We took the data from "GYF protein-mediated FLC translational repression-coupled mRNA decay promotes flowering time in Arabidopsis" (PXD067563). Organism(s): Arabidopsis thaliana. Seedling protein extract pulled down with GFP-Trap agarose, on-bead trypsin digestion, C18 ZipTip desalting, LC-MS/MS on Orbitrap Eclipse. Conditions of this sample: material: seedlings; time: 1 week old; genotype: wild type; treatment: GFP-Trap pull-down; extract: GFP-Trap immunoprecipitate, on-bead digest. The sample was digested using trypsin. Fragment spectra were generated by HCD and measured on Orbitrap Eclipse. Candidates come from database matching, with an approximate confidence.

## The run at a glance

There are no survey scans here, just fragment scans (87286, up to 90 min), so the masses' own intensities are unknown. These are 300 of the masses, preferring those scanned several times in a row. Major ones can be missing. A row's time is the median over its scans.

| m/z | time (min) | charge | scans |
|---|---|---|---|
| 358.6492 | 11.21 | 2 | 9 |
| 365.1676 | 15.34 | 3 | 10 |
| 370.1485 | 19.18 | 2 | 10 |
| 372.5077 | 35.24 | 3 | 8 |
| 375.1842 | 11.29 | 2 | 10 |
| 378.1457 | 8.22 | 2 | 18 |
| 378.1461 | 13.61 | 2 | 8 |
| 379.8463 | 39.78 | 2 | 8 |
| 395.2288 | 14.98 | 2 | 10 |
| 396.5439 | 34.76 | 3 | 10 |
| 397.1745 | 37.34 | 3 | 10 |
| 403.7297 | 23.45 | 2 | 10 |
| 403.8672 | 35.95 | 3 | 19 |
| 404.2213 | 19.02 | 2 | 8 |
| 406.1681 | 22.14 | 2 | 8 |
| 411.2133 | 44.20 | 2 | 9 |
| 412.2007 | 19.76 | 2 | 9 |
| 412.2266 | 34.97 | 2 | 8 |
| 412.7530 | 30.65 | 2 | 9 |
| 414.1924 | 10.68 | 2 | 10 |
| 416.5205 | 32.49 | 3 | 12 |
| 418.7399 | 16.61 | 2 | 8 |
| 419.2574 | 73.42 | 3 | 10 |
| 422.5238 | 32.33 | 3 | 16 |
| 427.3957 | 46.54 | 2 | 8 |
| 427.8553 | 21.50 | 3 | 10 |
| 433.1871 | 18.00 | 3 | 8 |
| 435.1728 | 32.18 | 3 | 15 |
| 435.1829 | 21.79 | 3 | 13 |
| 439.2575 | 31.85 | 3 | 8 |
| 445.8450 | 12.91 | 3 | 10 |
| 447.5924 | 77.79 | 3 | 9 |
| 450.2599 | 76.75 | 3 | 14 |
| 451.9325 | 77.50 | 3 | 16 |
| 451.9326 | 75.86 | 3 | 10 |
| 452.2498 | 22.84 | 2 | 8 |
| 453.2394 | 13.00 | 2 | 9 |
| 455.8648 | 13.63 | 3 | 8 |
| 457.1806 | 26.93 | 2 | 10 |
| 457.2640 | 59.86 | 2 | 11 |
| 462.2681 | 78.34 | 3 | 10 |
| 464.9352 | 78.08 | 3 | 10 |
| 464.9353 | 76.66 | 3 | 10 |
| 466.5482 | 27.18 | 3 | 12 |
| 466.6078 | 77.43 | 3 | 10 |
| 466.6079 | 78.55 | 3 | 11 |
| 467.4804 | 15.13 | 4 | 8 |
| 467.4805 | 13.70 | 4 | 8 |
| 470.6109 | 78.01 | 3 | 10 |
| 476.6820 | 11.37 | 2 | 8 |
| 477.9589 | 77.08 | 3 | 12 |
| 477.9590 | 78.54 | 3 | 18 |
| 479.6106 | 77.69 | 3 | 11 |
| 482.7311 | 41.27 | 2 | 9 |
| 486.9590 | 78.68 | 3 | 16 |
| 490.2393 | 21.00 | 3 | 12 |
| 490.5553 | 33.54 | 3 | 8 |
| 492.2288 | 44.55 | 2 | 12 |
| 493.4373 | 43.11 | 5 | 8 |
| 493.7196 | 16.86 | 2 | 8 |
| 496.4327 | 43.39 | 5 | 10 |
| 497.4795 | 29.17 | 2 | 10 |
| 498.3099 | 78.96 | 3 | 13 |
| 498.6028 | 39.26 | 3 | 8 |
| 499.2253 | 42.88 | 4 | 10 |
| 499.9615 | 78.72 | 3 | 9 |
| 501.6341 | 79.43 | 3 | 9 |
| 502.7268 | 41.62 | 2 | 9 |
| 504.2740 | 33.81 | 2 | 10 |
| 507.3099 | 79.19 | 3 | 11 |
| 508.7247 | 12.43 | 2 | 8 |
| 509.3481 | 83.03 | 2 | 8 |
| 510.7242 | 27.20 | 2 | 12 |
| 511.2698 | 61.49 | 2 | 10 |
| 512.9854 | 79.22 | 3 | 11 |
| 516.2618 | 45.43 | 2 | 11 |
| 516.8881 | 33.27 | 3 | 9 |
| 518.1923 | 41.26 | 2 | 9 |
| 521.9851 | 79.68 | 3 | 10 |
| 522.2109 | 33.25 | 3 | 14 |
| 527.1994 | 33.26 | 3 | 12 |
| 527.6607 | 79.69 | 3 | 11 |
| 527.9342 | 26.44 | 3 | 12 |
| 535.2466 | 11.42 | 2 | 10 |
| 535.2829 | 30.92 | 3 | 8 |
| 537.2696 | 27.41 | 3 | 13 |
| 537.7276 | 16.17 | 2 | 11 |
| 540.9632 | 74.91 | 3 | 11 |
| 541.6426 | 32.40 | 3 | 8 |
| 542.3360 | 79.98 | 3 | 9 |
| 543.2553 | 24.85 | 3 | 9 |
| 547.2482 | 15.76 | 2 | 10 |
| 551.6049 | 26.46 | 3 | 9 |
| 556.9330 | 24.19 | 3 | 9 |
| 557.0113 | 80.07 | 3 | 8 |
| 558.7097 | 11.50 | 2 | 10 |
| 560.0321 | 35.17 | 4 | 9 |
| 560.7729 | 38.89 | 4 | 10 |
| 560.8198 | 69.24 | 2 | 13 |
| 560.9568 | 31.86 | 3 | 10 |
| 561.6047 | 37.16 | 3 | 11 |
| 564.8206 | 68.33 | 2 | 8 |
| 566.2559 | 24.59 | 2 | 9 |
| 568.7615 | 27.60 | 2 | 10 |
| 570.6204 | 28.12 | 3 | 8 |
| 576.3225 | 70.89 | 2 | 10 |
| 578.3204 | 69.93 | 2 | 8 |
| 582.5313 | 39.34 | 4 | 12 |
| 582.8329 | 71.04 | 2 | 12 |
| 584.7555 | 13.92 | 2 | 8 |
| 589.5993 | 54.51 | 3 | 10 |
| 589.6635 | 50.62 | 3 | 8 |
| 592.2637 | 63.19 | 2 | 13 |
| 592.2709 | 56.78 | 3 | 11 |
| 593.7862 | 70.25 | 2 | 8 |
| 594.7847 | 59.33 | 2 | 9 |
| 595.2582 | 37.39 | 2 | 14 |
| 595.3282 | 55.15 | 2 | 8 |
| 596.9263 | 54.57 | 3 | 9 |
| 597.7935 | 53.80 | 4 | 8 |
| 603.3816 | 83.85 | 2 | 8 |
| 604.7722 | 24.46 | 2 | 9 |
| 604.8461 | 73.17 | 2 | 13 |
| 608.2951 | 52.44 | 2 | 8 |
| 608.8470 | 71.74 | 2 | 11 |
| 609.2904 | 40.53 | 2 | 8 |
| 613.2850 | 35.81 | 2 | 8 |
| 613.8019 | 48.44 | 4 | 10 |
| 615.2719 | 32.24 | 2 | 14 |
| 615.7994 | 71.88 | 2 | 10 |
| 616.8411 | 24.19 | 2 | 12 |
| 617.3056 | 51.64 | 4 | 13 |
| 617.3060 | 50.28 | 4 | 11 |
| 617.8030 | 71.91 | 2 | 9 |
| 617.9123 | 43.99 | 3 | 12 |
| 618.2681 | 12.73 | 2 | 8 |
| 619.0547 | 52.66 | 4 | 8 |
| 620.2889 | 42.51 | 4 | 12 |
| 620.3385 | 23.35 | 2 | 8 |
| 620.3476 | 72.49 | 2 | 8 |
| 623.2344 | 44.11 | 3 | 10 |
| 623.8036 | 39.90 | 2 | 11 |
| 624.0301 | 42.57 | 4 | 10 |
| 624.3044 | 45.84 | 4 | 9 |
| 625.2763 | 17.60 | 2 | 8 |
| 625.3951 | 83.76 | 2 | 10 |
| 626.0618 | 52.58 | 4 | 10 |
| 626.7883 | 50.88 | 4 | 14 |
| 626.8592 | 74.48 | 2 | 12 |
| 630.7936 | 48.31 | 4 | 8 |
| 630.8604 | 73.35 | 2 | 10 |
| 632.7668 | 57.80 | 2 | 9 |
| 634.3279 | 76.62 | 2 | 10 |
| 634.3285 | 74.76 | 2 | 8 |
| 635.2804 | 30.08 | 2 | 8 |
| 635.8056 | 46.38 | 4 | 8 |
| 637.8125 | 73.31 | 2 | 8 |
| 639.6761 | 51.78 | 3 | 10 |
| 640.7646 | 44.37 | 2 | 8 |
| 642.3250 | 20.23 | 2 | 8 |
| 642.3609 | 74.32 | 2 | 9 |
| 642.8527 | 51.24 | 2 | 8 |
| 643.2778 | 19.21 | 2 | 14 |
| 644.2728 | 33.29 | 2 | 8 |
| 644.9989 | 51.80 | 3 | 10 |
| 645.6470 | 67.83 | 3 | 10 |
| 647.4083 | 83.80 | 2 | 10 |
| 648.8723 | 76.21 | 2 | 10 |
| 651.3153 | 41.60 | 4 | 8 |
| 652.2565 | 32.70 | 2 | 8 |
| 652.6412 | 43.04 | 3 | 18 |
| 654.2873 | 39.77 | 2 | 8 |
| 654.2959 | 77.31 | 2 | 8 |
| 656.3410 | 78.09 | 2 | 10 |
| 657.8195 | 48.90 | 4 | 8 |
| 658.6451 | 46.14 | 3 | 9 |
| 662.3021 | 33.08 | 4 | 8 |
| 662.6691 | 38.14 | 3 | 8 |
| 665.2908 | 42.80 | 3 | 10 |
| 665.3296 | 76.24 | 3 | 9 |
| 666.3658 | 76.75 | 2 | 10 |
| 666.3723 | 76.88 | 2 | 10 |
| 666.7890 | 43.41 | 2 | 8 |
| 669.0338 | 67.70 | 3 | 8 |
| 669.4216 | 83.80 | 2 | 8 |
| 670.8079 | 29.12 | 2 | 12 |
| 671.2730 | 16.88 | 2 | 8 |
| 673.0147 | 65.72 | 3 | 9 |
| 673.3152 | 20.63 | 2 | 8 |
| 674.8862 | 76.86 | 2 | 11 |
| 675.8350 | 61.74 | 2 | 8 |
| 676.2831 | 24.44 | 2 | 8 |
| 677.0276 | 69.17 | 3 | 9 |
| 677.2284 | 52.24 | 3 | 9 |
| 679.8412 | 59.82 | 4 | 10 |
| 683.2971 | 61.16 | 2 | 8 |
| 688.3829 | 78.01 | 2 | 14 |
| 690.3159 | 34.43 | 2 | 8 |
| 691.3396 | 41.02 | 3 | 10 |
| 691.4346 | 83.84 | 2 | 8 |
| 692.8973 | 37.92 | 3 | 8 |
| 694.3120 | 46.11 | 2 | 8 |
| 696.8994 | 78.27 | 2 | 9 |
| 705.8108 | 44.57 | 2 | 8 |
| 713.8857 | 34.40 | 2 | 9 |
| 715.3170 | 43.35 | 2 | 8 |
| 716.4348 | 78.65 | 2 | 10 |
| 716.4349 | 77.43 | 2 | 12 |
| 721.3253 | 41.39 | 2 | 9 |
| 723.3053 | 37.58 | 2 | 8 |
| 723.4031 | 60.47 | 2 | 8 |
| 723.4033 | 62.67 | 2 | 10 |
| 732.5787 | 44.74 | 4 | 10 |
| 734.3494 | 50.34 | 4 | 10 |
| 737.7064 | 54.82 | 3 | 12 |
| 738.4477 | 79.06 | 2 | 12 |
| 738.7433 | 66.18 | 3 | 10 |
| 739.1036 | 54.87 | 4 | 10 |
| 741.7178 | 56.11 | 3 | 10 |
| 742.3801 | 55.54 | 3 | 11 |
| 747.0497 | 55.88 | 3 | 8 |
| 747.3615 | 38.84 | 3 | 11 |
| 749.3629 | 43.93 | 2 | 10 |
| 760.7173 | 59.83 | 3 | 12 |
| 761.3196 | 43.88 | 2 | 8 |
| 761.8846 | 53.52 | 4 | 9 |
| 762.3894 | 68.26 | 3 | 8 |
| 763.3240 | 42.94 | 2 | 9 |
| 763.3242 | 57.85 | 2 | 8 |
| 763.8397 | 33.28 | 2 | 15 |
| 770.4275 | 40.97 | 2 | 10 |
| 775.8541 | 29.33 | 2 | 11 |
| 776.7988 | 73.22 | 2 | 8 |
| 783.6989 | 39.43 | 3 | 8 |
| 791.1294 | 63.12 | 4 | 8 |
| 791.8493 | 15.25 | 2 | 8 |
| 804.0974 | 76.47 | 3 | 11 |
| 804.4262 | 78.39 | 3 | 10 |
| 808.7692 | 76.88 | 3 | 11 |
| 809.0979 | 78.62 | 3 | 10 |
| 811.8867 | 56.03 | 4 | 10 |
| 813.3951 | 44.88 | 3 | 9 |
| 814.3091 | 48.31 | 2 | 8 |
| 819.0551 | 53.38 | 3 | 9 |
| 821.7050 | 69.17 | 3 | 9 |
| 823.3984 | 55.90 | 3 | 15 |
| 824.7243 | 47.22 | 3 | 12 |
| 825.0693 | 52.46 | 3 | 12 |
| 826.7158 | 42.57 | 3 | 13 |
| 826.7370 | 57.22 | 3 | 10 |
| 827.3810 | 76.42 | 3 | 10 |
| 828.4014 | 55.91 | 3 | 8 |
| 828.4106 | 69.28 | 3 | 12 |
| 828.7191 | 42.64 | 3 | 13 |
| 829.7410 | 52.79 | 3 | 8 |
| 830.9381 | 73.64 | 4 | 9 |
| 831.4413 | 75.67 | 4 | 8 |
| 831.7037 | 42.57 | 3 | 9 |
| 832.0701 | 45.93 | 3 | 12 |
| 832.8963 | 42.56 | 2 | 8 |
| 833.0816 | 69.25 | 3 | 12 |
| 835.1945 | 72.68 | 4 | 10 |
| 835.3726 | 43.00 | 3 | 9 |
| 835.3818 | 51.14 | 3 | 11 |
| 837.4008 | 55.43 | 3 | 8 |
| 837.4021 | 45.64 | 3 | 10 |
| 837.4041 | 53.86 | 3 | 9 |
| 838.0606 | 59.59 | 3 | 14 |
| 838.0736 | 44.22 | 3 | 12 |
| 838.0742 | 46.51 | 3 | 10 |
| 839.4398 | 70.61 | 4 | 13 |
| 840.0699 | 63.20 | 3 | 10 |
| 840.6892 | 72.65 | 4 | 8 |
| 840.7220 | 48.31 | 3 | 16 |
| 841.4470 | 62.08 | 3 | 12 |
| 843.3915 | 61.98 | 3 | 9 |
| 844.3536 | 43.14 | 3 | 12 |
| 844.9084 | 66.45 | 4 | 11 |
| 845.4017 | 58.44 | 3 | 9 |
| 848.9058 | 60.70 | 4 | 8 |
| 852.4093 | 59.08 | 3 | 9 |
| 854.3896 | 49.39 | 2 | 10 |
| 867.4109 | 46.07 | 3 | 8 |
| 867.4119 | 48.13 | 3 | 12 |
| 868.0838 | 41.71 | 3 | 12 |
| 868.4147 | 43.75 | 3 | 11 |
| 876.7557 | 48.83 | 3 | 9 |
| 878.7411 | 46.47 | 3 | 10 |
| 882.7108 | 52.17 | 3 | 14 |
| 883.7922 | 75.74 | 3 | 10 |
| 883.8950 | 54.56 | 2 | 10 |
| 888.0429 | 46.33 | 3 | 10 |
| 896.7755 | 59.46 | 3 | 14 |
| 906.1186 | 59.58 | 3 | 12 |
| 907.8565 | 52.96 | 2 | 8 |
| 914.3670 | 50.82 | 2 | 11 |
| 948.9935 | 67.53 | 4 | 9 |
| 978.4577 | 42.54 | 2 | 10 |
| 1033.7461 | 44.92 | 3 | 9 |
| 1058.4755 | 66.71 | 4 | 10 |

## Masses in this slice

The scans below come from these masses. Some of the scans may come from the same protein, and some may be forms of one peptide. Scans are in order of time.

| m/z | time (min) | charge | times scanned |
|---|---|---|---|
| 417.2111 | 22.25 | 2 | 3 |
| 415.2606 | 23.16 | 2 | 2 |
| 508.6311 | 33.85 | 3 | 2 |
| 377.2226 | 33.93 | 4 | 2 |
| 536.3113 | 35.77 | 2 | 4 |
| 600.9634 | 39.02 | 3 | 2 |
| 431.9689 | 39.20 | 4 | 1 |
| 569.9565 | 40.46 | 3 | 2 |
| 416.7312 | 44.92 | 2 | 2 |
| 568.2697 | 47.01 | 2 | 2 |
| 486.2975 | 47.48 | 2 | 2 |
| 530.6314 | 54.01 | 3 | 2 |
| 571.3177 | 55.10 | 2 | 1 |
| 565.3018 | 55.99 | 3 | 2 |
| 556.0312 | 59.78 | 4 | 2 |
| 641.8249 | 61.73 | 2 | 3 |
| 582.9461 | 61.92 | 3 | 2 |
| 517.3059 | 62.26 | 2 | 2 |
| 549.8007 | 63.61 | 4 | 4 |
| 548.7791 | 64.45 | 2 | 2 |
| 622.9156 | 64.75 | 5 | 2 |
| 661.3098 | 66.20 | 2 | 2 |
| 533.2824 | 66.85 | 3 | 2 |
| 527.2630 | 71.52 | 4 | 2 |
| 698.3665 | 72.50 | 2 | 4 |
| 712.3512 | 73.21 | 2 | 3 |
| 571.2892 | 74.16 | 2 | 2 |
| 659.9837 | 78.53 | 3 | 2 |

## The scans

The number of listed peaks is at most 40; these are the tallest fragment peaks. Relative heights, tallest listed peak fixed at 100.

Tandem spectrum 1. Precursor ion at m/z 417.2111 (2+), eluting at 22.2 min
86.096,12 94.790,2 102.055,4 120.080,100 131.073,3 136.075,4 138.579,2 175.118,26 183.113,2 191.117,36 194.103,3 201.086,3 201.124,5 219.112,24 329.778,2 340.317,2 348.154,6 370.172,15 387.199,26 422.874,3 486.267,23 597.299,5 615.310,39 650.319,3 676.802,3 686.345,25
Peptide: FAEVPDR - secure, 99%
Protein: Large ribosomal subunit protein bL17c (RPL17, Q9M385)
Annotated peaks: F immonium (120.080) | y5 (615.310) | a2 (191.117) | y1 (175.118) | y3 (387.199) | y6 (686.345) | b2 (219.112) | y4 (486.267) | y3-NH3 (370.172) | b3 (348.154) | y5-H2O (597.299) | E immonium (102.055) | int AE (201.086)

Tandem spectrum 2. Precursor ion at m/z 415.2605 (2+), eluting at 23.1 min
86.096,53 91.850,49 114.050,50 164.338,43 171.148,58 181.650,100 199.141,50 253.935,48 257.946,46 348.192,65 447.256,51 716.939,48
Peptide: VVALVSGGK - favoured, 75%; else anything else - outside chance, 25%
Protein: Diphthine--ammonia ligase (At3g04480, F4J3Q1), if the peptide is right
Annotated peaks: y4 (348.192) | a2 (171.148) | L/I immonium (86.096) | y5 (447.256) | b2 (199.141)

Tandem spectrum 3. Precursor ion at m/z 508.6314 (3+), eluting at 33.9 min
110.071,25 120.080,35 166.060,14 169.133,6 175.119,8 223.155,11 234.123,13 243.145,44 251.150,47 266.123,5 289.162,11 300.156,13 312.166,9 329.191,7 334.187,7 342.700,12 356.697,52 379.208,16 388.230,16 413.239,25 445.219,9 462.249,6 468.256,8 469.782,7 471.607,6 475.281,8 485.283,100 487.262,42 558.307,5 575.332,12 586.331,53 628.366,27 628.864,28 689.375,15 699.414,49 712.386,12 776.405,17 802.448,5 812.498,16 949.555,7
Peptide: LHQPVHLLVGTPGR - secure, 99%
Protein: DEAD-box ATP-dependent RNA helicase 12 (RH12, Q9M2E0)
Annotated peaks: y6 (586.331) | b6 2+ (356.697) | y7 (699.414) | b2 (251.150) | y5 (487.262) | y12-NH3 2+ (628.864) | y12-H2O 2+ (628.366) | H immonium (110.071) | b7 2+ (413.239) | b3 (379.208) | y8 (812.498) | b5 (575.332) | b6 (712.386) | a2 (223.155) | y3-NH3 (312.166) | y1 (175.119) | y9 2+ (475.281) | b8 2+ (469.782) | y9 (949.555) | int PVH (334.187) | y3 (329.191) | int HQPV (462.249) | int HQ (266.123) | b5-NH3 (558.307)

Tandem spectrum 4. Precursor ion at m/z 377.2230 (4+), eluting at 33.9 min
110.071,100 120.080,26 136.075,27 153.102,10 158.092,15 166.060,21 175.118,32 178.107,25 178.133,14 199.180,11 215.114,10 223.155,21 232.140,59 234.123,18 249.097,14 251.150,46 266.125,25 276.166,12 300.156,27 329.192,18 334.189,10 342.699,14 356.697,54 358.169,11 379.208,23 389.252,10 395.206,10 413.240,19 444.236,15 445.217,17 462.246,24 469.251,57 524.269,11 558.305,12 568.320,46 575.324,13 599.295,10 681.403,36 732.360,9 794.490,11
Relative to scan 3, the neutral mass is about 18.01 Da lighter. The peaks in common include scan 3's b2, b3, b5, b6 2+, b7 2+, y1 and y3. Moved by the same mass: that scan's y5 to 469.251, y6 to 568.320, y7 to 681.403, y8 to 794.490.
Peptide: LHQPVHLLVGT(-h2o)PGR - probable, 90%
Protein: DEAD-box ATP-dependent RNA helicase 12 (RH12, Q9M2E0)
Annotated peaks: H immonium (110.071) | y2 (232.140) | y5 (469.251) | b6 2+ (356.697) | b2 (251.150) | y6 (568.320) | y7 (681.403) | y1 (175.118) | int HQ (266.125) | int HQPV (462.246) | b3 (379.208) | a2 (223.155) | b7 2+ (413.240) | y3 (329.192) | y1-NH3 (158.092) | b5 (575.324) | b5-NH3 (558.305) | y8 (794.490) | y2-NH3 (215.114) | int PVH (334.189) | y4-NH3 (395.206)

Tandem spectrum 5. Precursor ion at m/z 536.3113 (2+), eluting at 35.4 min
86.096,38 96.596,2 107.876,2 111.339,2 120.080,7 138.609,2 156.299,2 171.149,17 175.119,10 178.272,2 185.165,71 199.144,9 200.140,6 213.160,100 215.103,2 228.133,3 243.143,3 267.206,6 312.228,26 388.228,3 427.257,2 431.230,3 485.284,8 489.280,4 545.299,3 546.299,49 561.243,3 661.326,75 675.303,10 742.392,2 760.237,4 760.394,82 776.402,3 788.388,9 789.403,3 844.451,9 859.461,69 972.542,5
Peptide: VLVVDGGGSLR - secure, 99%
Protein: Putative 4-hydroxy-4-methyl-2-oxoglutarate aldolase 1 (At3g02770, Q9M8R9)
Annotated peaks: b2 (213.160) | y8 (760.394) | y7 (661.326) | a2 (185.165) | y9 (859.461) | y6 (546.299) | L/I immonium (86.096) | b3 (312.228) | int VV-CO (171.149) | y1 (175.119) | int VV (199.144) | y10 (972.542) | y5 (489.280) | int LVVD (427.257) | int VD (215.103)

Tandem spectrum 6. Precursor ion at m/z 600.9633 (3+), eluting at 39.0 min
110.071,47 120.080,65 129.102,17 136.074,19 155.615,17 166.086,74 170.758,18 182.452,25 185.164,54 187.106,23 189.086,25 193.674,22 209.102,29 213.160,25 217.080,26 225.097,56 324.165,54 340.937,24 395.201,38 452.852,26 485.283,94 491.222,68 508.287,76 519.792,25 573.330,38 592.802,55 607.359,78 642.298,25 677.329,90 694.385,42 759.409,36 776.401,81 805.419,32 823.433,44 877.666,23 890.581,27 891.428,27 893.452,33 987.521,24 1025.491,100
Peptide: VLSHAVSESDVSVHSTF - secure, 99%
Protein: Glutamate decarboxylase 1 (GAD1, Q42521)
Annotated peaks: b10 (1025.491) | y6 (677.329) | y7 (776.401) | b6 (607.359) | b5 (508.287) | y1 (166.086) | y4 (491.222) | F immonium (120.080) | int SH (225.097) | a2 (185.164) | int SVH (324.165) | H immonium (110.071) | b8 (823.433) | b7 (694.385) | int SHAV (395.201) | b8-H2O (805.419) | int HA (209.102) | y8 (891.428) | int SE (217.080) | int ST (189.086) | b2 (213.160) | int VS (187.106)

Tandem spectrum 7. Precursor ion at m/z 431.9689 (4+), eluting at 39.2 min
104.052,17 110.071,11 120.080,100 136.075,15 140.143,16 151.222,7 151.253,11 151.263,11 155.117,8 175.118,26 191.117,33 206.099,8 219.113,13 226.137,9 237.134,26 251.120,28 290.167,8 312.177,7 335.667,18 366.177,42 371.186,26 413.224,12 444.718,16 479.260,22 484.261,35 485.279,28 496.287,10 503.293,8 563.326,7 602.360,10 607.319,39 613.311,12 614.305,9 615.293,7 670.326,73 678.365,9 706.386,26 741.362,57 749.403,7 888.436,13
Peptide: VHELQVMFAGEATHR - secure, 99%
Protein: Probable polyamine oxidase 5 (PAO5, Q9SU79)
Annotated peaks: F immonium (120.080) | y6 (670.326) | y7 (741.362) | b3 (366.177) | b5 (607.319) | y4 (484.261) | int FA-CO (191.117) | b6 (706.386) | y7 2+ (371.186) | y1 (175.118) | b2 (237.134) | b4 (479.260) | y6 2+ (335.667) | M immonium (104.052) | y8 2+ (444.718) | y8 (888.436) | int FA (219.113) | y3 (413.224) | H immonium (110.071) | y11-NH3 2+ (615.293) | y2 (312.177)

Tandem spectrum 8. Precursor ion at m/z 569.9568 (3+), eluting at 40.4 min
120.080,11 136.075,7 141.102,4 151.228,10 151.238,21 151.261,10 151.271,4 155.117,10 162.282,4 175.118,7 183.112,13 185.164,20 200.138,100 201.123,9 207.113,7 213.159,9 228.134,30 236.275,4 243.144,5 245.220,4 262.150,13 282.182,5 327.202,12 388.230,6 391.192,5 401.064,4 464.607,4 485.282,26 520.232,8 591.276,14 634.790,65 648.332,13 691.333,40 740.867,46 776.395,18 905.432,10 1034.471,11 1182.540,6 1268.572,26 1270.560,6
Peptide: NIVISFEEQKEESR - secure, 99%
Protein: Small ribosomal subunit protein uS15c (rps15, P56805)
Annotated peaks: a2 (200.138) | y10 2+ (634.790) | y12 2+ (740.867) | y11 2+ (691.333) | b2 (228.134) | y10 (1268.572) | int IV-CO (185.164) | y6 (776.395) | y9 2+ (591.276) | int IS-H2O (183.112) | y5 (648.332) | y2 (262.150) | b3 (327.202) | y8 (1034.471) | F immonium (120.080) | y7 (905.432) | int IV (213.159) | int IS (201.123) | y4 (520.232) | y1 (175.118) | y3 (391.192)

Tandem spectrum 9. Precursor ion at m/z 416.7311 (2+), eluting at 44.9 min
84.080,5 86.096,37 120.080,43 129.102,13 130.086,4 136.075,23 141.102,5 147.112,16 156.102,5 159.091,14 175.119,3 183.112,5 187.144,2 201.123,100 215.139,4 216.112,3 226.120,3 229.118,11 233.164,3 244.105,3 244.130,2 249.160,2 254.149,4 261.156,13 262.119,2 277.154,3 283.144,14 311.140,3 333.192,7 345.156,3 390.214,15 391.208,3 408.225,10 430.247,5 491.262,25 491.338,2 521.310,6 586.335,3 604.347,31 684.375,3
Peptide: DIITGWK - probable, 90%
Protein: Glutamate decarboxylase 1 (GAD1, Q42521)
Annotated peaks: a2 (201.123) | L/I immonium (86.096) | y5 (604.347) | y4 (491.262) | y1 (147.112) | y3 (390.214) | W immonium (159.091) | y1-H2O (129.102) | b2 (229.118) | y2 (333.192) | K-NH3 immonium (84.080) | y1-NH3 (130.086) | int IT (215.139) | int TGW (345.156) | y5-H2O (586.335) | int IT-CO (187.144)

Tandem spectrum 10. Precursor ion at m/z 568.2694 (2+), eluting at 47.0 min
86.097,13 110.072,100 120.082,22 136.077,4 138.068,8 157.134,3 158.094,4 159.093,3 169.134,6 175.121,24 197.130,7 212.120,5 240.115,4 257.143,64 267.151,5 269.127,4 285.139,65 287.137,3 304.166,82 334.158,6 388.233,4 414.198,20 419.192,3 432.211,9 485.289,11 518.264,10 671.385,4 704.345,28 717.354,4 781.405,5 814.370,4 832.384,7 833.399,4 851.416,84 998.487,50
Peptide: HFFWVDER - secure, 99%
Protein: 6-phosphogluconolactonase 3, chloroplastic (PGL3, Q84WW2)
Annotated peaks: H immonium (110.072) | y6 (851.416) | y2 (304.166) | b2 (285.139) | a2 (257.143) | y7 (998.487) | y5 (704.345) | y1 (175.121) | F immonium (120.082) | b3-H2O (414.198) | y4 (518.264) | b3 (432.211) | b6 (832.384) | int FW (334.158) | b6-H2O (814.370) | y1-NH3 (158.094) | y6-H2O (833.399) | b5 (717.354) | y2-NH3 (287.137) | y3 (419.192) | W immonium (159.093)

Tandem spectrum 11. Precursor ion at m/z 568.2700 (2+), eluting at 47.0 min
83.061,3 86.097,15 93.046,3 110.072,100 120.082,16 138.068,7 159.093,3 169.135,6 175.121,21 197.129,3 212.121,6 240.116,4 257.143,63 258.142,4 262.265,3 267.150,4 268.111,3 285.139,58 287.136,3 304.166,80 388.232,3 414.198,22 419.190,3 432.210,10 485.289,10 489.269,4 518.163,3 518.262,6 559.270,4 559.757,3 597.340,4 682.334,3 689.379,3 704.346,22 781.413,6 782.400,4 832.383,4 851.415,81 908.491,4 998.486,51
Same precursor as scan 10 and at about the same time. Recurring here: that scan's b6, y1, y2, y3, y4, y5, y6 and y7.
Peptide: HFFWVDER - secure, 99%
Protein: 6-phosphogluconolactonase 3, chloroplastic (PGL3, Q84WW2)
Annotated peaks: H immonium (110.072) | y6 (851.415) | y2 (304.166) | a2 (257.143) | b2 (285.139) | y7 (998.486) | y5 (704.346) | b3-H2O (414.198) | y1 (175.121) | F immonium (120.082) | b3 (432.210) | y4 (518.262) | b6 (832.383) | parent-H2O 2+ (559.270) | y2-NH3 (287.136) | y3 (419.190) | W immonium (159.093)

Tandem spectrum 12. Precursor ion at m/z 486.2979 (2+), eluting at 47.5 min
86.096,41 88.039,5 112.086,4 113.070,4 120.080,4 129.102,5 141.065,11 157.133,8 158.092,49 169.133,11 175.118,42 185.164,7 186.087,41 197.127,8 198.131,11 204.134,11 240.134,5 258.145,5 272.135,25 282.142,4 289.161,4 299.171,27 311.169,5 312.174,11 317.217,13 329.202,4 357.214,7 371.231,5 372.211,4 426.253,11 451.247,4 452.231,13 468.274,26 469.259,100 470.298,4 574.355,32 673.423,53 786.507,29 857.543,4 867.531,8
Peptide: NAIVSGLLGK - secure, 99%
Protein: Protein RETICULATA-RELATED 1, chloroplastic (AN1_LOCUS23219, A0A654G4D5)
Annotated peaks: y7 (673.423) | a2 (158.092) | L/I immonium (86.096) | b2 (186.087) | y6 (574.355) | y8 (786.507) | b3 (299.171) | y3 (317.217) | y2 (204.134) | int IVSG (357.214) | int SGL (258.145) | int SGL-H2O (240.134) | int AIVS (371.231) | y1-H2O (129.102) | b3-NH3 (282.142) | y5-NH3 (470.298) | y9 (857.543)

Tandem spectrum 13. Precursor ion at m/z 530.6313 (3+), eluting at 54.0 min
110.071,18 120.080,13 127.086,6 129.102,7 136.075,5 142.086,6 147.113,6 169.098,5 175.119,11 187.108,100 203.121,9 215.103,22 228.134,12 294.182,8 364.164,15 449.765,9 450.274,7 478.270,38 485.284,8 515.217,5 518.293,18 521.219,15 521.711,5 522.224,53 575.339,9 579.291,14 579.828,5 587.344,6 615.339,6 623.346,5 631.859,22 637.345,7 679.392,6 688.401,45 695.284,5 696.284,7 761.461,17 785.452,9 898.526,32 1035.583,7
Peptide: DVINIHHGLLPSFK - secure, 99%
Protein: Formyltetrahydrofolate deformylase 1, mitochondrial (PURU1, Q93YQ3) (or a close relative)
Annotated peaks: a2 (187.108) | y12 2+ (688.401) | y4 (478.270) | y8 (898.526) | y11 2+ (631.859) | b2 (215.103) | H immonium (110.071) | y9 2+ (518.293) | y7 (761.461) | F immonium (120.080) | int IN (228.134) | y8 2+ (449.765) | y2 (294.182) | y9 (1035.583) | y1-H2O (129.102) | y1 (147.113) | y12-H2O 2+ (679.392) | y11-NH3 2+ (623.346)

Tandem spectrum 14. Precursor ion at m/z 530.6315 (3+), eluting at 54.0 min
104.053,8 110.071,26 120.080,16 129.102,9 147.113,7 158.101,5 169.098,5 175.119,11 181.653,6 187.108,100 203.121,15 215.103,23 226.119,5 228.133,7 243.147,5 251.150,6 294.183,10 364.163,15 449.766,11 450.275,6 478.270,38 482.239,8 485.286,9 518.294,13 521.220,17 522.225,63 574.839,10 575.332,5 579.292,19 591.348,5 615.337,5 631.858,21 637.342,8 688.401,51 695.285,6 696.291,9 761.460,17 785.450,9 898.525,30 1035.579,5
The same precursor as scan 13 and at about the same time. Shared peaks include that scan's y4, y7, y8, y8 2+, y9, y9 2+, y11 2+ and y12 2+.
Peptide: DVINIHHGLLPSFK - secure, 99%
Protein: Formyltetrahydrofolate deformylase 1, mitochondrial (PURU1, Q93YQ3) (or a close relative)
Annotated peaks: a2 (187.108) | y12 2+ (688.401) | y4 (478.270) | y8 (898.525) | H immonium (110.071) | b2 (215.103) | y11 2+ (631.858) | y7 (761.460) | F immonium (120.080) | y9 2+ (518.294) | y8 2+ (449.766) | y10 2+ (574.839) | y2 (294.183) | y1-H2O (129.102) | y1 (147.113) | int IH (251.150) | y9 (1035.579) | y5 (591.348)

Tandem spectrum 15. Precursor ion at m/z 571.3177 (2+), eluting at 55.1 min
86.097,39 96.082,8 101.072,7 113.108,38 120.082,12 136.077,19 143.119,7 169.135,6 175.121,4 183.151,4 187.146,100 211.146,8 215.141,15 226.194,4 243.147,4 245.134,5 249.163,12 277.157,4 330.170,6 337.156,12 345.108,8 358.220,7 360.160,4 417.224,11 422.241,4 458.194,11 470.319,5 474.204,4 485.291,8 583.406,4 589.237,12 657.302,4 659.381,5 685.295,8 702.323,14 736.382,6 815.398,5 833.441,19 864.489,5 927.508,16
Peptide: none found

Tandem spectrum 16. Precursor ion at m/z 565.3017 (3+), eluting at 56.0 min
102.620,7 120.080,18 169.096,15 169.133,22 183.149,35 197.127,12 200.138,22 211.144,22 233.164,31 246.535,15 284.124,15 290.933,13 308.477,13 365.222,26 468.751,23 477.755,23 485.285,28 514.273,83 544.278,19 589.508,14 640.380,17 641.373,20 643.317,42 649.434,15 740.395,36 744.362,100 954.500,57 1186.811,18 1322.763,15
Peptide: IFDPAPVPLTEGGPAGR - probable, 90%
Protein: Probable pre-mRNA-splicing factor ATP-dependent RNA helicase DEAH3 (At2g47250, O22899)
Annotated peaks: y8 (744.362) | y6 (514.273) | y10 (954.500) | y7 (643.317) | b7 (740.395) | int PL-CO (183.149) | a2 (233.164) | y10 2+ (477.755) | y10-H2O 2+ (468.751) | int PV-CO (169.133) | int PL (211.144) | b5 (544.278) | F immonium (120.080) | int DPA (284.124) | int PA (169.096) | int PV (197.127)

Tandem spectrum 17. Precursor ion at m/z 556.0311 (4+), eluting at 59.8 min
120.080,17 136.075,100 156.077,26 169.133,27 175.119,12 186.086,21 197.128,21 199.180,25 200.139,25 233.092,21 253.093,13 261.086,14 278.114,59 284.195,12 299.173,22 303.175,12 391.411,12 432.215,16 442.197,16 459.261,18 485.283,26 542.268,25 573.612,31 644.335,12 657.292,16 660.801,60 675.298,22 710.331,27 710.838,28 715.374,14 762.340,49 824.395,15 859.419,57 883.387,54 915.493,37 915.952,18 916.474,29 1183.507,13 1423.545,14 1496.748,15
Peptide: YNLIANIVHDGKPEDGYFR - secure, 99%
Protein: Uncharacterized protein AT4g22290 (At4g22290, O49634)
Annotated peaks: Y immonium (136.075) | y11 2+ (660.801) | b2 (278.114) | y15 2+ (859.419) | y7 (883.387) | y12 2+ isotope (710.838) | y12 2+ (710.331) | y4 (542.268) | int AN (186.086) | y16 2+ (915.952) | F immonium (120.080) | y5 (657.292) | y7 2+ (442.197) | b2-NH3 (261.086) | int HD (253.093) | y10 (1183.507) | y1 (175.119)

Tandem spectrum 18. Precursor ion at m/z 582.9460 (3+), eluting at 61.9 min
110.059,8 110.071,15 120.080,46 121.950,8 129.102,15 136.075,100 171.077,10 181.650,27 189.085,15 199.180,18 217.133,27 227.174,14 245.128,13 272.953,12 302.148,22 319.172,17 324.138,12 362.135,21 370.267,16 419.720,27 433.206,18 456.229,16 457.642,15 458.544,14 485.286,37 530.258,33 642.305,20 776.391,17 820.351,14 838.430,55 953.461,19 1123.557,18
Peptide: DTYPFGLDPVWHGSR - probable, 90%
Protein: V-type proton ATPase subunit a3 (VHA-a3, Q8W4S4)
Annotated peaks: Y immonium (136.075) | y7 (838.430) | F immonium (120.080) | int PFGLD (530.258) | y7 2+ (419.720) | y3-NH3 (302.148) | b3-H2O (362.135) | y5 (642.305) | y8 (953.461) | int FGLD (433.206) | y10 (1123.557) | y3 (319.172) | y4 (456.229) | a2 (189.085) | H immonium (110.071) | y2-NH3 (245.128)

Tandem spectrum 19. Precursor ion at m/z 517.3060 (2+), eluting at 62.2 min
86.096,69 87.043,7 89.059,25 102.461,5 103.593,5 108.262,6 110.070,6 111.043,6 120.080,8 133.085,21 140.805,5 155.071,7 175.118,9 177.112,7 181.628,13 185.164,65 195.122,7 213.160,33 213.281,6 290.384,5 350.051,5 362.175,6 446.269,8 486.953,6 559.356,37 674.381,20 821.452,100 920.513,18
Peptide: IVFDLSLAR - secure, 99%
Protein: Histidine--tRNA ligase, cytoplasmic (At3g02760, F4IYF8)
Annotated peaks: y7 (821.452) | L/I immonium (86.096) | a2 (185.164) | y5 (559.356) | b2 (213.160) | y6 (674.381) | y8 (920.513) | y1 (175.118) | y4 (446.269) | F immonium (120.080)

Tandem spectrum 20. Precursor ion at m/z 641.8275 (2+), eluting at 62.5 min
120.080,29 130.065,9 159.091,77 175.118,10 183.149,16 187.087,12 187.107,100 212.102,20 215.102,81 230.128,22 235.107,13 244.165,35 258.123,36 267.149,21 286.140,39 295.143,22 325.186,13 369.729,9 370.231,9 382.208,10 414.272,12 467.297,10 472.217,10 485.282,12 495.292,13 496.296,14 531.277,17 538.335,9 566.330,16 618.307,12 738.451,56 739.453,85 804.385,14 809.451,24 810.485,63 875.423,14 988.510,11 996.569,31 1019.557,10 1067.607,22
Peptide: FFIAWSPDTAK - probable, 90%
Protein: Actin-depolymerizing factor 2 (ADF2, Q39251)
Annotated peaks: W immonium (159.091) | F immonium (120.080) | b2 (295.143) | a2 (267.149) | y5 (531.277) | y8 (875.423) | y7 (804.385) | y6 (618.307) | y9 (988.510)

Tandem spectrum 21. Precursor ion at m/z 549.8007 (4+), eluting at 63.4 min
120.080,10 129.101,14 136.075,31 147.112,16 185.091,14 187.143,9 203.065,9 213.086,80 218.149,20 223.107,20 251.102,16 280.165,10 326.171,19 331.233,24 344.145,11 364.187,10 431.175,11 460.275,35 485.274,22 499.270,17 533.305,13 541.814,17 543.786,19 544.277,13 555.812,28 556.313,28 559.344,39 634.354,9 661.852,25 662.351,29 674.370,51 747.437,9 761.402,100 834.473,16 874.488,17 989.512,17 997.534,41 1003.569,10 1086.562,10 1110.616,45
Peptide: KKFETLSYLPDLSDVELAK - secure, 99%
Protein: Ribulose bisphosphate carboxylase small subunit 2B, chloroplastic (RBCS-2B, P10797) (or a close relative)
Annotated peaks: y7 (761.402) | int PD (213.086) | y6 (674.370) | b9 (1110.616) | b8 (997.534) | y5 (559.344) | y4 (460.275) | Y immonium (136.075) | b11 2+ isotope (662.351) | b9 2+ isotope (556.313) | b9 2+ (555.812) | b11 2+ (661.852) | y3 (331.233) | int SY-CO (223.107) | y2 (218.149) | int LPD (326.171) | y10 2+ (543.786) | y8 (874.488) | b8 2+ (499.270) | y9 (989.512) | int SY (251.102) | y1 (147.112) | b7 (834.473) | int PD-CO (185.091) | b2 2+ (129.101) | b4 (533.305) | int DLSD (431.175) | int DVE (344.145) | y10 (1086.562) | F immonium (120.080) | int LSY (364.187) | int SD (203.065) | b5 (634.354) | b6 (747.437)

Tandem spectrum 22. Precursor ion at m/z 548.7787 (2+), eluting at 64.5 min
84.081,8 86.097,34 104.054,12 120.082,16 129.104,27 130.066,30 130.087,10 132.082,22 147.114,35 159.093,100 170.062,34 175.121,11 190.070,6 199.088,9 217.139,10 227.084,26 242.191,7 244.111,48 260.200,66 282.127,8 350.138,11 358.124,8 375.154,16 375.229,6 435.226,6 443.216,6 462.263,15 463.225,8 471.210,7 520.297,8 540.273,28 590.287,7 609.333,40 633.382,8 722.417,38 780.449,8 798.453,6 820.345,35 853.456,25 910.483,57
Peptide: WGMIFSDIK - secure, 99%
Protein: UDP-sugar pyrophosphorylase (USP, Q9C5I1)
Annotated peaks: W immonium (159.093) | y2 (260.200) | y8 (910.483) | b2 (244.111) | y5 (609.333) | y6 (722.417) | y1 (147.114) | L/I immonium (86.097) | parent-NH3 2+ (540.273) | y1-H2O (129.104) | y7 (853.456) | b3 (375.154) | F immonium (120.082) | y4 (462.263) | M immonium (104.054) | int FSD (350.138) | y1-NH3 (130.087) | int IFSD (463.225) | K-NH3 immonium (84.081) | y2-H2O (242.191) | y3 (375.229)

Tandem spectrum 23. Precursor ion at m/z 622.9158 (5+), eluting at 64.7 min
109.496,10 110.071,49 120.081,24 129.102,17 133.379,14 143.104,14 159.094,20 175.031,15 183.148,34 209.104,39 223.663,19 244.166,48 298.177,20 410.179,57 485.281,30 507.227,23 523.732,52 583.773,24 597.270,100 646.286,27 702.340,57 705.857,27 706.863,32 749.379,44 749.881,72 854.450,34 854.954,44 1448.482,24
Peptide: AHSNPLSDSHFPIPISPAHVDYSLHFPK - probable, 90%
Protein: tRNA (guanine-N(7)-)-methyltransferase (At5g24840, Q8GXB7)
Annotated peaks: b11 2+ (597.270) | y13 2+ isotope (749.881) | b4 (410.179) | b13 2+ (702.340) | b10 2+ (523.732) | H immonium (110.071) | y2 (244.166) | y15 2+ isotope (854.954) | y13 2+ (749.379) | b2 (209.104) | y15 2+ (854.450) | y12 2+ (705.857) | F immonium (120.081) | b5 (507.227) | int PLS (298.177) | y1-H2O (129.102)

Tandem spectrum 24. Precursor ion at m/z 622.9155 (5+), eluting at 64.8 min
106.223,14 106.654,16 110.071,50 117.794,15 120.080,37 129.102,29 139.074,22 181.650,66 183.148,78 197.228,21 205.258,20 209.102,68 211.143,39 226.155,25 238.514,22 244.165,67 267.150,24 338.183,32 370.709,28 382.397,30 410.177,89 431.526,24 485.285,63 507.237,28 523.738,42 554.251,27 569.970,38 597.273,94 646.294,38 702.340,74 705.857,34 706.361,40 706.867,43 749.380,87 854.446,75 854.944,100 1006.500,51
The same precursor as scan 23 and at about the same time. Recurring here: that scan's b5, b10 2+, b11 2+, b13 2+, y2, y12 2+, y13 2+ and y15 2+.
Peptide: AHSNPLSDSHFPIPISPAHVDYSLHFPK - probable, 90%
Protein: tRNA (guanine-N(7)-)-methyltransferase (At5g24840, Q8GXB7)
Annotated peaks: y15 2+ isotope (854.944) | b11 2+ (597.273) | b4 (410.177) | y13 2+ (749.380) | int PL-CO (183.148) | y15 2+ (854.446) | b13 2+ (702.340) | b2 (209.102) | y2 (244.165) | y8 (1006.500) | H immonium (110.071) | y12 2+ 2nd isotope (706.867) | b10 2+ (523.738) | y12 2+ isotope (706.361) | int PL (211.143) | y15 3+ (569.970) | F immonium (120.080) | y12 2+ (705.857) | int SLH (338.183) | y1-H2O (129.102) | b5 (507.237) | y2-H2O (226.155)

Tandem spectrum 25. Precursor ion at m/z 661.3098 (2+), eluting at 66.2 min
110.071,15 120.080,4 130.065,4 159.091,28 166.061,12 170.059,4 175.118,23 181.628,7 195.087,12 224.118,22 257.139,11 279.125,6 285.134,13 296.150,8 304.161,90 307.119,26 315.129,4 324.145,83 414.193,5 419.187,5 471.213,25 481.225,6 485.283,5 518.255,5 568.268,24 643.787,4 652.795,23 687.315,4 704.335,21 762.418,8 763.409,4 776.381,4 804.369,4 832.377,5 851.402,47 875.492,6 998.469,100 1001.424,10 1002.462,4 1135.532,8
Against scan 11, the neutral mass is about 186.08 Da heavier. Recurring here: scan 11's y1, y2, y3, y4, y5, y6 and y7. Shifted by that mass: that scan's b2 to 471.213 (b3 here).
Peptide: WHFFWVDER - secure, 99%
Protein: 6-phosphogluconolactonase 3, chloroplastic (PGL3, Q84WW2)
Annotated peaks: y7 (998.469) | y2 (304.161) | b2 (324.145) | y6 (851.402) | W immonium (159.091) | b3 (471.213) | y8 2+ (568.268) | parent-NH3 2+ (652.795) | y1 (175.118) | y5 (704.335) | H immonium (110.071) | int HF (285.134) | int HF-CO (257.139) | y8 (1135.532) | a2 (296.150) | int FFW (481.225) | y4 (518.255) | y3 (419.187) | F immonium (120.080)

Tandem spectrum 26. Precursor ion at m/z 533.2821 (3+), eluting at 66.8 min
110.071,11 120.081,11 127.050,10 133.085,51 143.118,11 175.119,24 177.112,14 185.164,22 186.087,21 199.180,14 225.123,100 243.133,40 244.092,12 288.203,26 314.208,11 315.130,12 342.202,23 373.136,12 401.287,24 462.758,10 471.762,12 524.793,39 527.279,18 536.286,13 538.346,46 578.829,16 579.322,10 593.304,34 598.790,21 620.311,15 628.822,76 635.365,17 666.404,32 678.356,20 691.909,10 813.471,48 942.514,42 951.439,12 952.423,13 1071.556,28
Peptide: (ac)-SLVANEEFQHILR - secure, 99%
Protein: Small ribosomal subunit protein uS13z/uS13y/uS13x (RPS18A, P34788)
Annotated peaks: b2-H2O (225.123) | y10 2+ (628.822) | y6 (813.471) | y4 (538.346) | y7 (942.514) | b2 (243.133) | y9 2+ (593.304) | y5 (666.404) | y8 (1071.556) | y2 (288.203) | y3 (401.287) | y1 (175.119) | b3 (342.202) | int AN (186.087) | y11 2+ (678.356) | b5 (527.279) | y10-NH3 2+ (620.311) | y8 2+ (536.286) | int ANE (315.130) | int NEE (373.136) | y7 2+ (471.762) | int NE (244.092) | a3 (314.208) | H immonium (110.071) | F immonium (120.081) | y7-H2O 2+ (462.758)

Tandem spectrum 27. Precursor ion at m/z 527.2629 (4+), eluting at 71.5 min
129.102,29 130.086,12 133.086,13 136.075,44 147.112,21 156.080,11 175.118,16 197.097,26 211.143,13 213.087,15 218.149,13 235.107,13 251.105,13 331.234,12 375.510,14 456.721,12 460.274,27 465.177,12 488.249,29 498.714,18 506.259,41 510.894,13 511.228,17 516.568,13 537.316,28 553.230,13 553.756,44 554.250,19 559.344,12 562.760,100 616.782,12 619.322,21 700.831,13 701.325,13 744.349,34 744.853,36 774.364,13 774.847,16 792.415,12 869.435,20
Relative to scan 21, this peptide measures about 90.15 Da lighter. Shared peaks include scan 21's y1, y2, y3, y4 and y5.
Peptide: KFETLSYLPDLSDVELAK plus a calcium ion in place of two protons (+37.947 Da), site not determined - probable, 90%
Protein: Ribulose bisphosphate carboxylase small subunit 2B, chloroplastic (RBCS-2B, P10797) (or a close relative)
Annotated peaks: y10 2+ (562.760) | y10-H2O 2+ (553.756) | Y immonium (136.075) | b4 (506.259) | y13 2+ isotope (744.853) | y13 2+ (744.349) | y1-H2O (129.102) | b4-H2O (488.249) | y4 (460.274) | y1 (147.112) | b7 (869.435) | y10-NH3 2+ (554.250) | int PD (213.087) | y12 2+ (700.831) | int LP (211.143) | y2 (218.149) | y1-NH3 (130.086) | y3 (331.234) | y5 (559.344) | y8 2+ (456.721)

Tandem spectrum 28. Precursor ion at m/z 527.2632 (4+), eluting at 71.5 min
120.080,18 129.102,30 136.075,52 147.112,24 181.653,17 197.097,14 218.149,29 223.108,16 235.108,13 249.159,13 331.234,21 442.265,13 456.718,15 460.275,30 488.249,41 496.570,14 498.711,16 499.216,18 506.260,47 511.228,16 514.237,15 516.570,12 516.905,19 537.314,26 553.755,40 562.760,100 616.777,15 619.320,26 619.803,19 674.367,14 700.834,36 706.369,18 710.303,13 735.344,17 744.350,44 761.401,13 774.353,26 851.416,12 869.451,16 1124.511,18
Same precursor as scan 27 and at about the same time. A modification may sit on another residue here, which would move the fragments between the two sites. The peaks in common include scan 27's b4, y1, y2, y3, y4, y10 2+, y12 2+ and y13 2+.
Peptide: KFETLSYLPDLSDVELAK plus a calcium ion in place of two protons (+37.947 Da), site not determined - probable, 90%
Protein: Ribulose bisphosphate carboxylase small subunit 2B, chloroplastic (RBCS-2B, P10797) (or a close relative)
Annotated peaks: y10 2+ (562.760) | Y immonium (136.075) | b4 (506.260) | y13 2+ (744.350) | b4-H2O (488.249) | y10-H2O 2+ (553.755) | y12 2+ (700.834) | y4 (460.275) | y1-H2O (129.102) | y2 (218.149) | b13 2+ (774.353) | y1 (147.112) | y3 (331.234) | F immonium (120.080) | y10 (1124.511) | b6 (706.369) | y13-H2O 2+ (735.344) | y9 2+ (514.237) | b10 2+ (616.777) | y6 (674.367) | y4-H2O (442.265) | y7 (761.401) | y15 2+ (851.416)

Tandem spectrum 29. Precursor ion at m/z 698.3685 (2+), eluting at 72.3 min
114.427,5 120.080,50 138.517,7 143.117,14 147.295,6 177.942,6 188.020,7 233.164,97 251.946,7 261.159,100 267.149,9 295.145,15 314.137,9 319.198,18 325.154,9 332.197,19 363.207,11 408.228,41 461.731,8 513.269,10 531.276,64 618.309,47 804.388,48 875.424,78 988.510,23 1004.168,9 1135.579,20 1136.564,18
Against scan 20, the neutral mass is about 113.08 Da heavier. Shared peaks include that scan's y5, y6, y7, y8 and y9. Moved by the same mass: that scan's b2 to 408.228 (b3 here).
Peptide: IFFIAWSPDTAK - secure, 99%
Protein: Actin-depolymerizing factor 2 (ADF2, Q39251)
Annotated peaks: b2 (261.159) | a2 (233.164) | y8 (875.424) | y5 (531.276) | F immonium (120.080) | y7 (804.388) | y6 (618.309) | b3 (408.228) | y9 (988.510) | y10 (1135.579) | int FIA (332.197) | y3 (319.198) | int FF (295.145) | y5-H2O (513.269) | int FF-CO (267.149) | int PDT (314.137)

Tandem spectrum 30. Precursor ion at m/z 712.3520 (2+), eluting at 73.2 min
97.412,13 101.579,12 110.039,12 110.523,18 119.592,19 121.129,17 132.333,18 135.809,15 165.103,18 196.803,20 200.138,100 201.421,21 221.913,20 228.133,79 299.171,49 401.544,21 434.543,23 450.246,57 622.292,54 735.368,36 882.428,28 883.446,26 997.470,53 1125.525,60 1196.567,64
Peptide: NLAQDFLGDFGAR - secure, 99%
Protein: Probable pterin-4-alpha-carbinolamine dehydratase, chloroplastic (ATP1, Q9LU63)
Annotated peaks: a2 (200.138) | b2 (228.133) | y11 (1196.567) | y10 (1125.525) | y4 (450.246) | y6 (622.292) | y9 (997.470) | b3 (299.171) | y7 (735.368)

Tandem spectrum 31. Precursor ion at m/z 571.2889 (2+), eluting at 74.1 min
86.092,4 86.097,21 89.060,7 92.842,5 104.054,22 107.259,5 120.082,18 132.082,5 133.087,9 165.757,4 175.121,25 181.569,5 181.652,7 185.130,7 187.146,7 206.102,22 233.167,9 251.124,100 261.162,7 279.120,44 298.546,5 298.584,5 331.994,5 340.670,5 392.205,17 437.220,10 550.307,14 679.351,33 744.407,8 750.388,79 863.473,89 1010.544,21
Peptide: MFLAEIFDR - secure, 99%
Protein: Protein RETICULATA-RELATED 1, chloroplastic (AN1_LOCUS23219, A0A654G4D5)
Annotated peaks: a2 (251.124) | y7 (863.473) | y6 (750.388) | b2 (279.120) | y5 (679.351) | y1 (175.121) | M immonium (104.054) | L/I immonium (86.097) | y8 (1010.544) | F immonium (120.082) | b3 (392.205) | y4 (550.307) | y3 (437.220) | int FL-CO (233.167) | int LA (185.130) | int FL (261.162)

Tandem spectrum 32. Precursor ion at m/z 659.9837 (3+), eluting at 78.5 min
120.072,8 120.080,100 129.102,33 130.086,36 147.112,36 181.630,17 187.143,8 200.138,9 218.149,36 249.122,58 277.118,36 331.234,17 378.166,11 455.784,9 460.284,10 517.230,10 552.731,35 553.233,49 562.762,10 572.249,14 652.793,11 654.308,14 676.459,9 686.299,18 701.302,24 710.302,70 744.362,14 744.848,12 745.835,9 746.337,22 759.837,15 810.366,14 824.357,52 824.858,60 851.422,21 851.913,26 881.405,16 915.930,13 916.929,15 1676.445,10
Relative to scan 27, the neutral mass is about 128.09 Da lighter. Shared peaks include that scan's y1, y2, y3, y4, y10 2+ and y13 2+. Moved by the same mass: scan 27's b4 to 378.166 (b3 here).
Peptide: FETLSYLPDLSDVELAK and a calcium ion in place of two protons (+37.947 Da), position not fixed by the fragments - probable, 90%
Protein: Ribulose bisphosphate carboxylase small subunit 2B, chloroplastic (RBCS-2B, P10797) (or a close relative)
Annotated peaks: F immonium (120.080) | a2 (249.122) | y1 (147.112) | y2 (218.149) | b2 (277.118) | y1-NH3 (130.086) | y1-H2O (129.102) | y15 2+ (851.422) | y3 (331.234) | parent-NH3 3+ (654.308) | y13 2+ (744.362) | y16 2+ (915.930) | b3 (378.166) | y4 (460.284) | y10 2+ (562.762) | y2-H2O (200.138)

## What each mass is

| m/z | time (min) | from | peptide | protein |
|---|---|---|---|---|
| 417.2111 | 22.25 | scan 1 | FAEVPDR | RPL17 |
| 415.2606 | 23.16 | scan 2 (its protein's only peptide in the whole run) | VVALVSGGK (uncertain) | Diphthine--ammonia ligase (F4J3Q1), if the peptide is right (rests on one peptide) |
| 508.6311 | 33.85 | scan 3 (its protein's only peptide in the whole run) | LHQPVHLLVGTPGR | RH12 (rests on one peptide) |
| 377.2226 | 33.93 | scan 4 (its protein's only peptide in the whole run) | LHQPVHLLVGT(-h2o)PGR | RH12 (rests on one peptide) |
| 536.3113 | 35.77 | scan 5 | VLVVDGGGSLR | At3g02770 |
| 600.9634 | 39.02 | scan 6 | VLSHAVSESDVSVHSTF | GAD1 |
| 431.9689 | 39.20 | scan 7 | VHELQVMFAGEATHR | PAO5 |
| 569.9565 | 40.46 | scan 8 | NIVISFEEQKEESR | rps15 |
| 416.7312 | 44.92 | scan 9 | DIITGWK | GAD1 |
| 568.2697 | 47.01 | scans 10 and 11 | HFFWVDER | PGL3 |
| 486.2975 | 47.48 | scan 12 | NAIVSGLLGK | Protein RETICULATA-RELATED 1, chloroplastic (A0A654G4D5) |
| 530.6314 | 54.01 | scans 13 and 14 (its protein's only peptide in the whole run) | DVINIHHGLLPSFK | PURU1 (or a close relative) (rests on one peptide) |
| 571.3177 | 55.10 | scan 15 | unassigned | - |
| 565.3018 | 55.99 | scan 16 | IFDPAPVPLTEGGPAGR | At2g47250 |
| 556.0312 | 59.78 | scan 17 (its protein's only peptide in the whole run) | YNLIANIVHDGKPEDGYFR | Uncharacterized protein AT4g22290 (O49634) (rests on one peptide) |
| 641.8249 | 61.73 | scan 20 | FFIAWSPDTAK | ADF2 |
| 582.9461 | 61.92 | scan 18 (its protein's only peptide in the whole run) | DTYPFGLDPVWHGSR | VHA-a3 (rests on one peptide) |
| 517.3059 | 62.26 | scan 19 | IVFDLSLAR | At3g02760 |
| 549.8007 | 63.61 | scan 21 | KKFETLSYLPDLSDVELAK | RBCS-2B (or a close relative) |
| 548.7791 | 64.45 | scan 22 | WGMIFSDIK | USP |
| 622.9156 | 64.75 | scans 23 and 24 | AHSNPLSDSHFPIPISPAHVDYSLHFPK | At5g24840 |
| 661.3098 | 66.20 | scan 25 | WHFFWVDER | PGL3 |
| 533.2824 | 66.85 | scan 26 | (ac)-SLVANEEFQHILR | RPS18A |
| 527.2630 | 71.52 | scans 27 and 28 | KFETLSYLPDLSDVELAK and a calcium ion in place of two protons (+37.947 Da), position not fixed by the fragments | RBCS-2B (or a close relative) |
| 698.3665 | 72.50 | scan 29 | IFFIAWSPDTAK | ADF2 |
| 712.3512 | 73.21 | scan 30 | NLAQDFLGDFGAR | ATP1 |
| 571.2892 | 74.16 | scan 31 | MFLAEIFDR | Protein RETICULATA-RELATED 1, chloroplastic (A0A654G4D5) |
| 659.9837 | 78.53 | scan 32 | FETLSYLPDLSDVELAK, carrying a calcium ion in place of two protons (+37.947 Da) at an undetermined site | RBCS-2B (or a close relative) |

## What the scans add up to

- Scans 6 and 9: 2 peptides of Glutamate decarboxylase 1 (GAD1, Q42521). These scans cover residues 2-18 and 483-489 of its 502 residues.
- Scans 10, 11 and 25: 2 peptides of 6-phosphogluconolactonase 3, chloroplastic (PGL3, Q84WW2). These scans cover residues 144-152 of its 325 residues.
- Scans 12 and 31: 2 peptides of Protein RETICULATA-RELATED 1, chloroplastic (AN1_LOCUS23219, A0A654G4D5). These scans cover residues 166-174 and 483-492 of its 521 residues.
- Scans 20 and 29: 2 peptides of Actin-depolymerizing factor 2 (ADF2, Q39251). These scans cover residues 83-94 of its 137 residues.
- Scans 21, 27, 28 and 32: 3 peptides of Ribulose bisphosphate carboxylase small subunit 2B, chloroplastic (RBCS-2B, P10797). These scans cover residues 65-83 of its 181 residues. Each could also come from a close relative.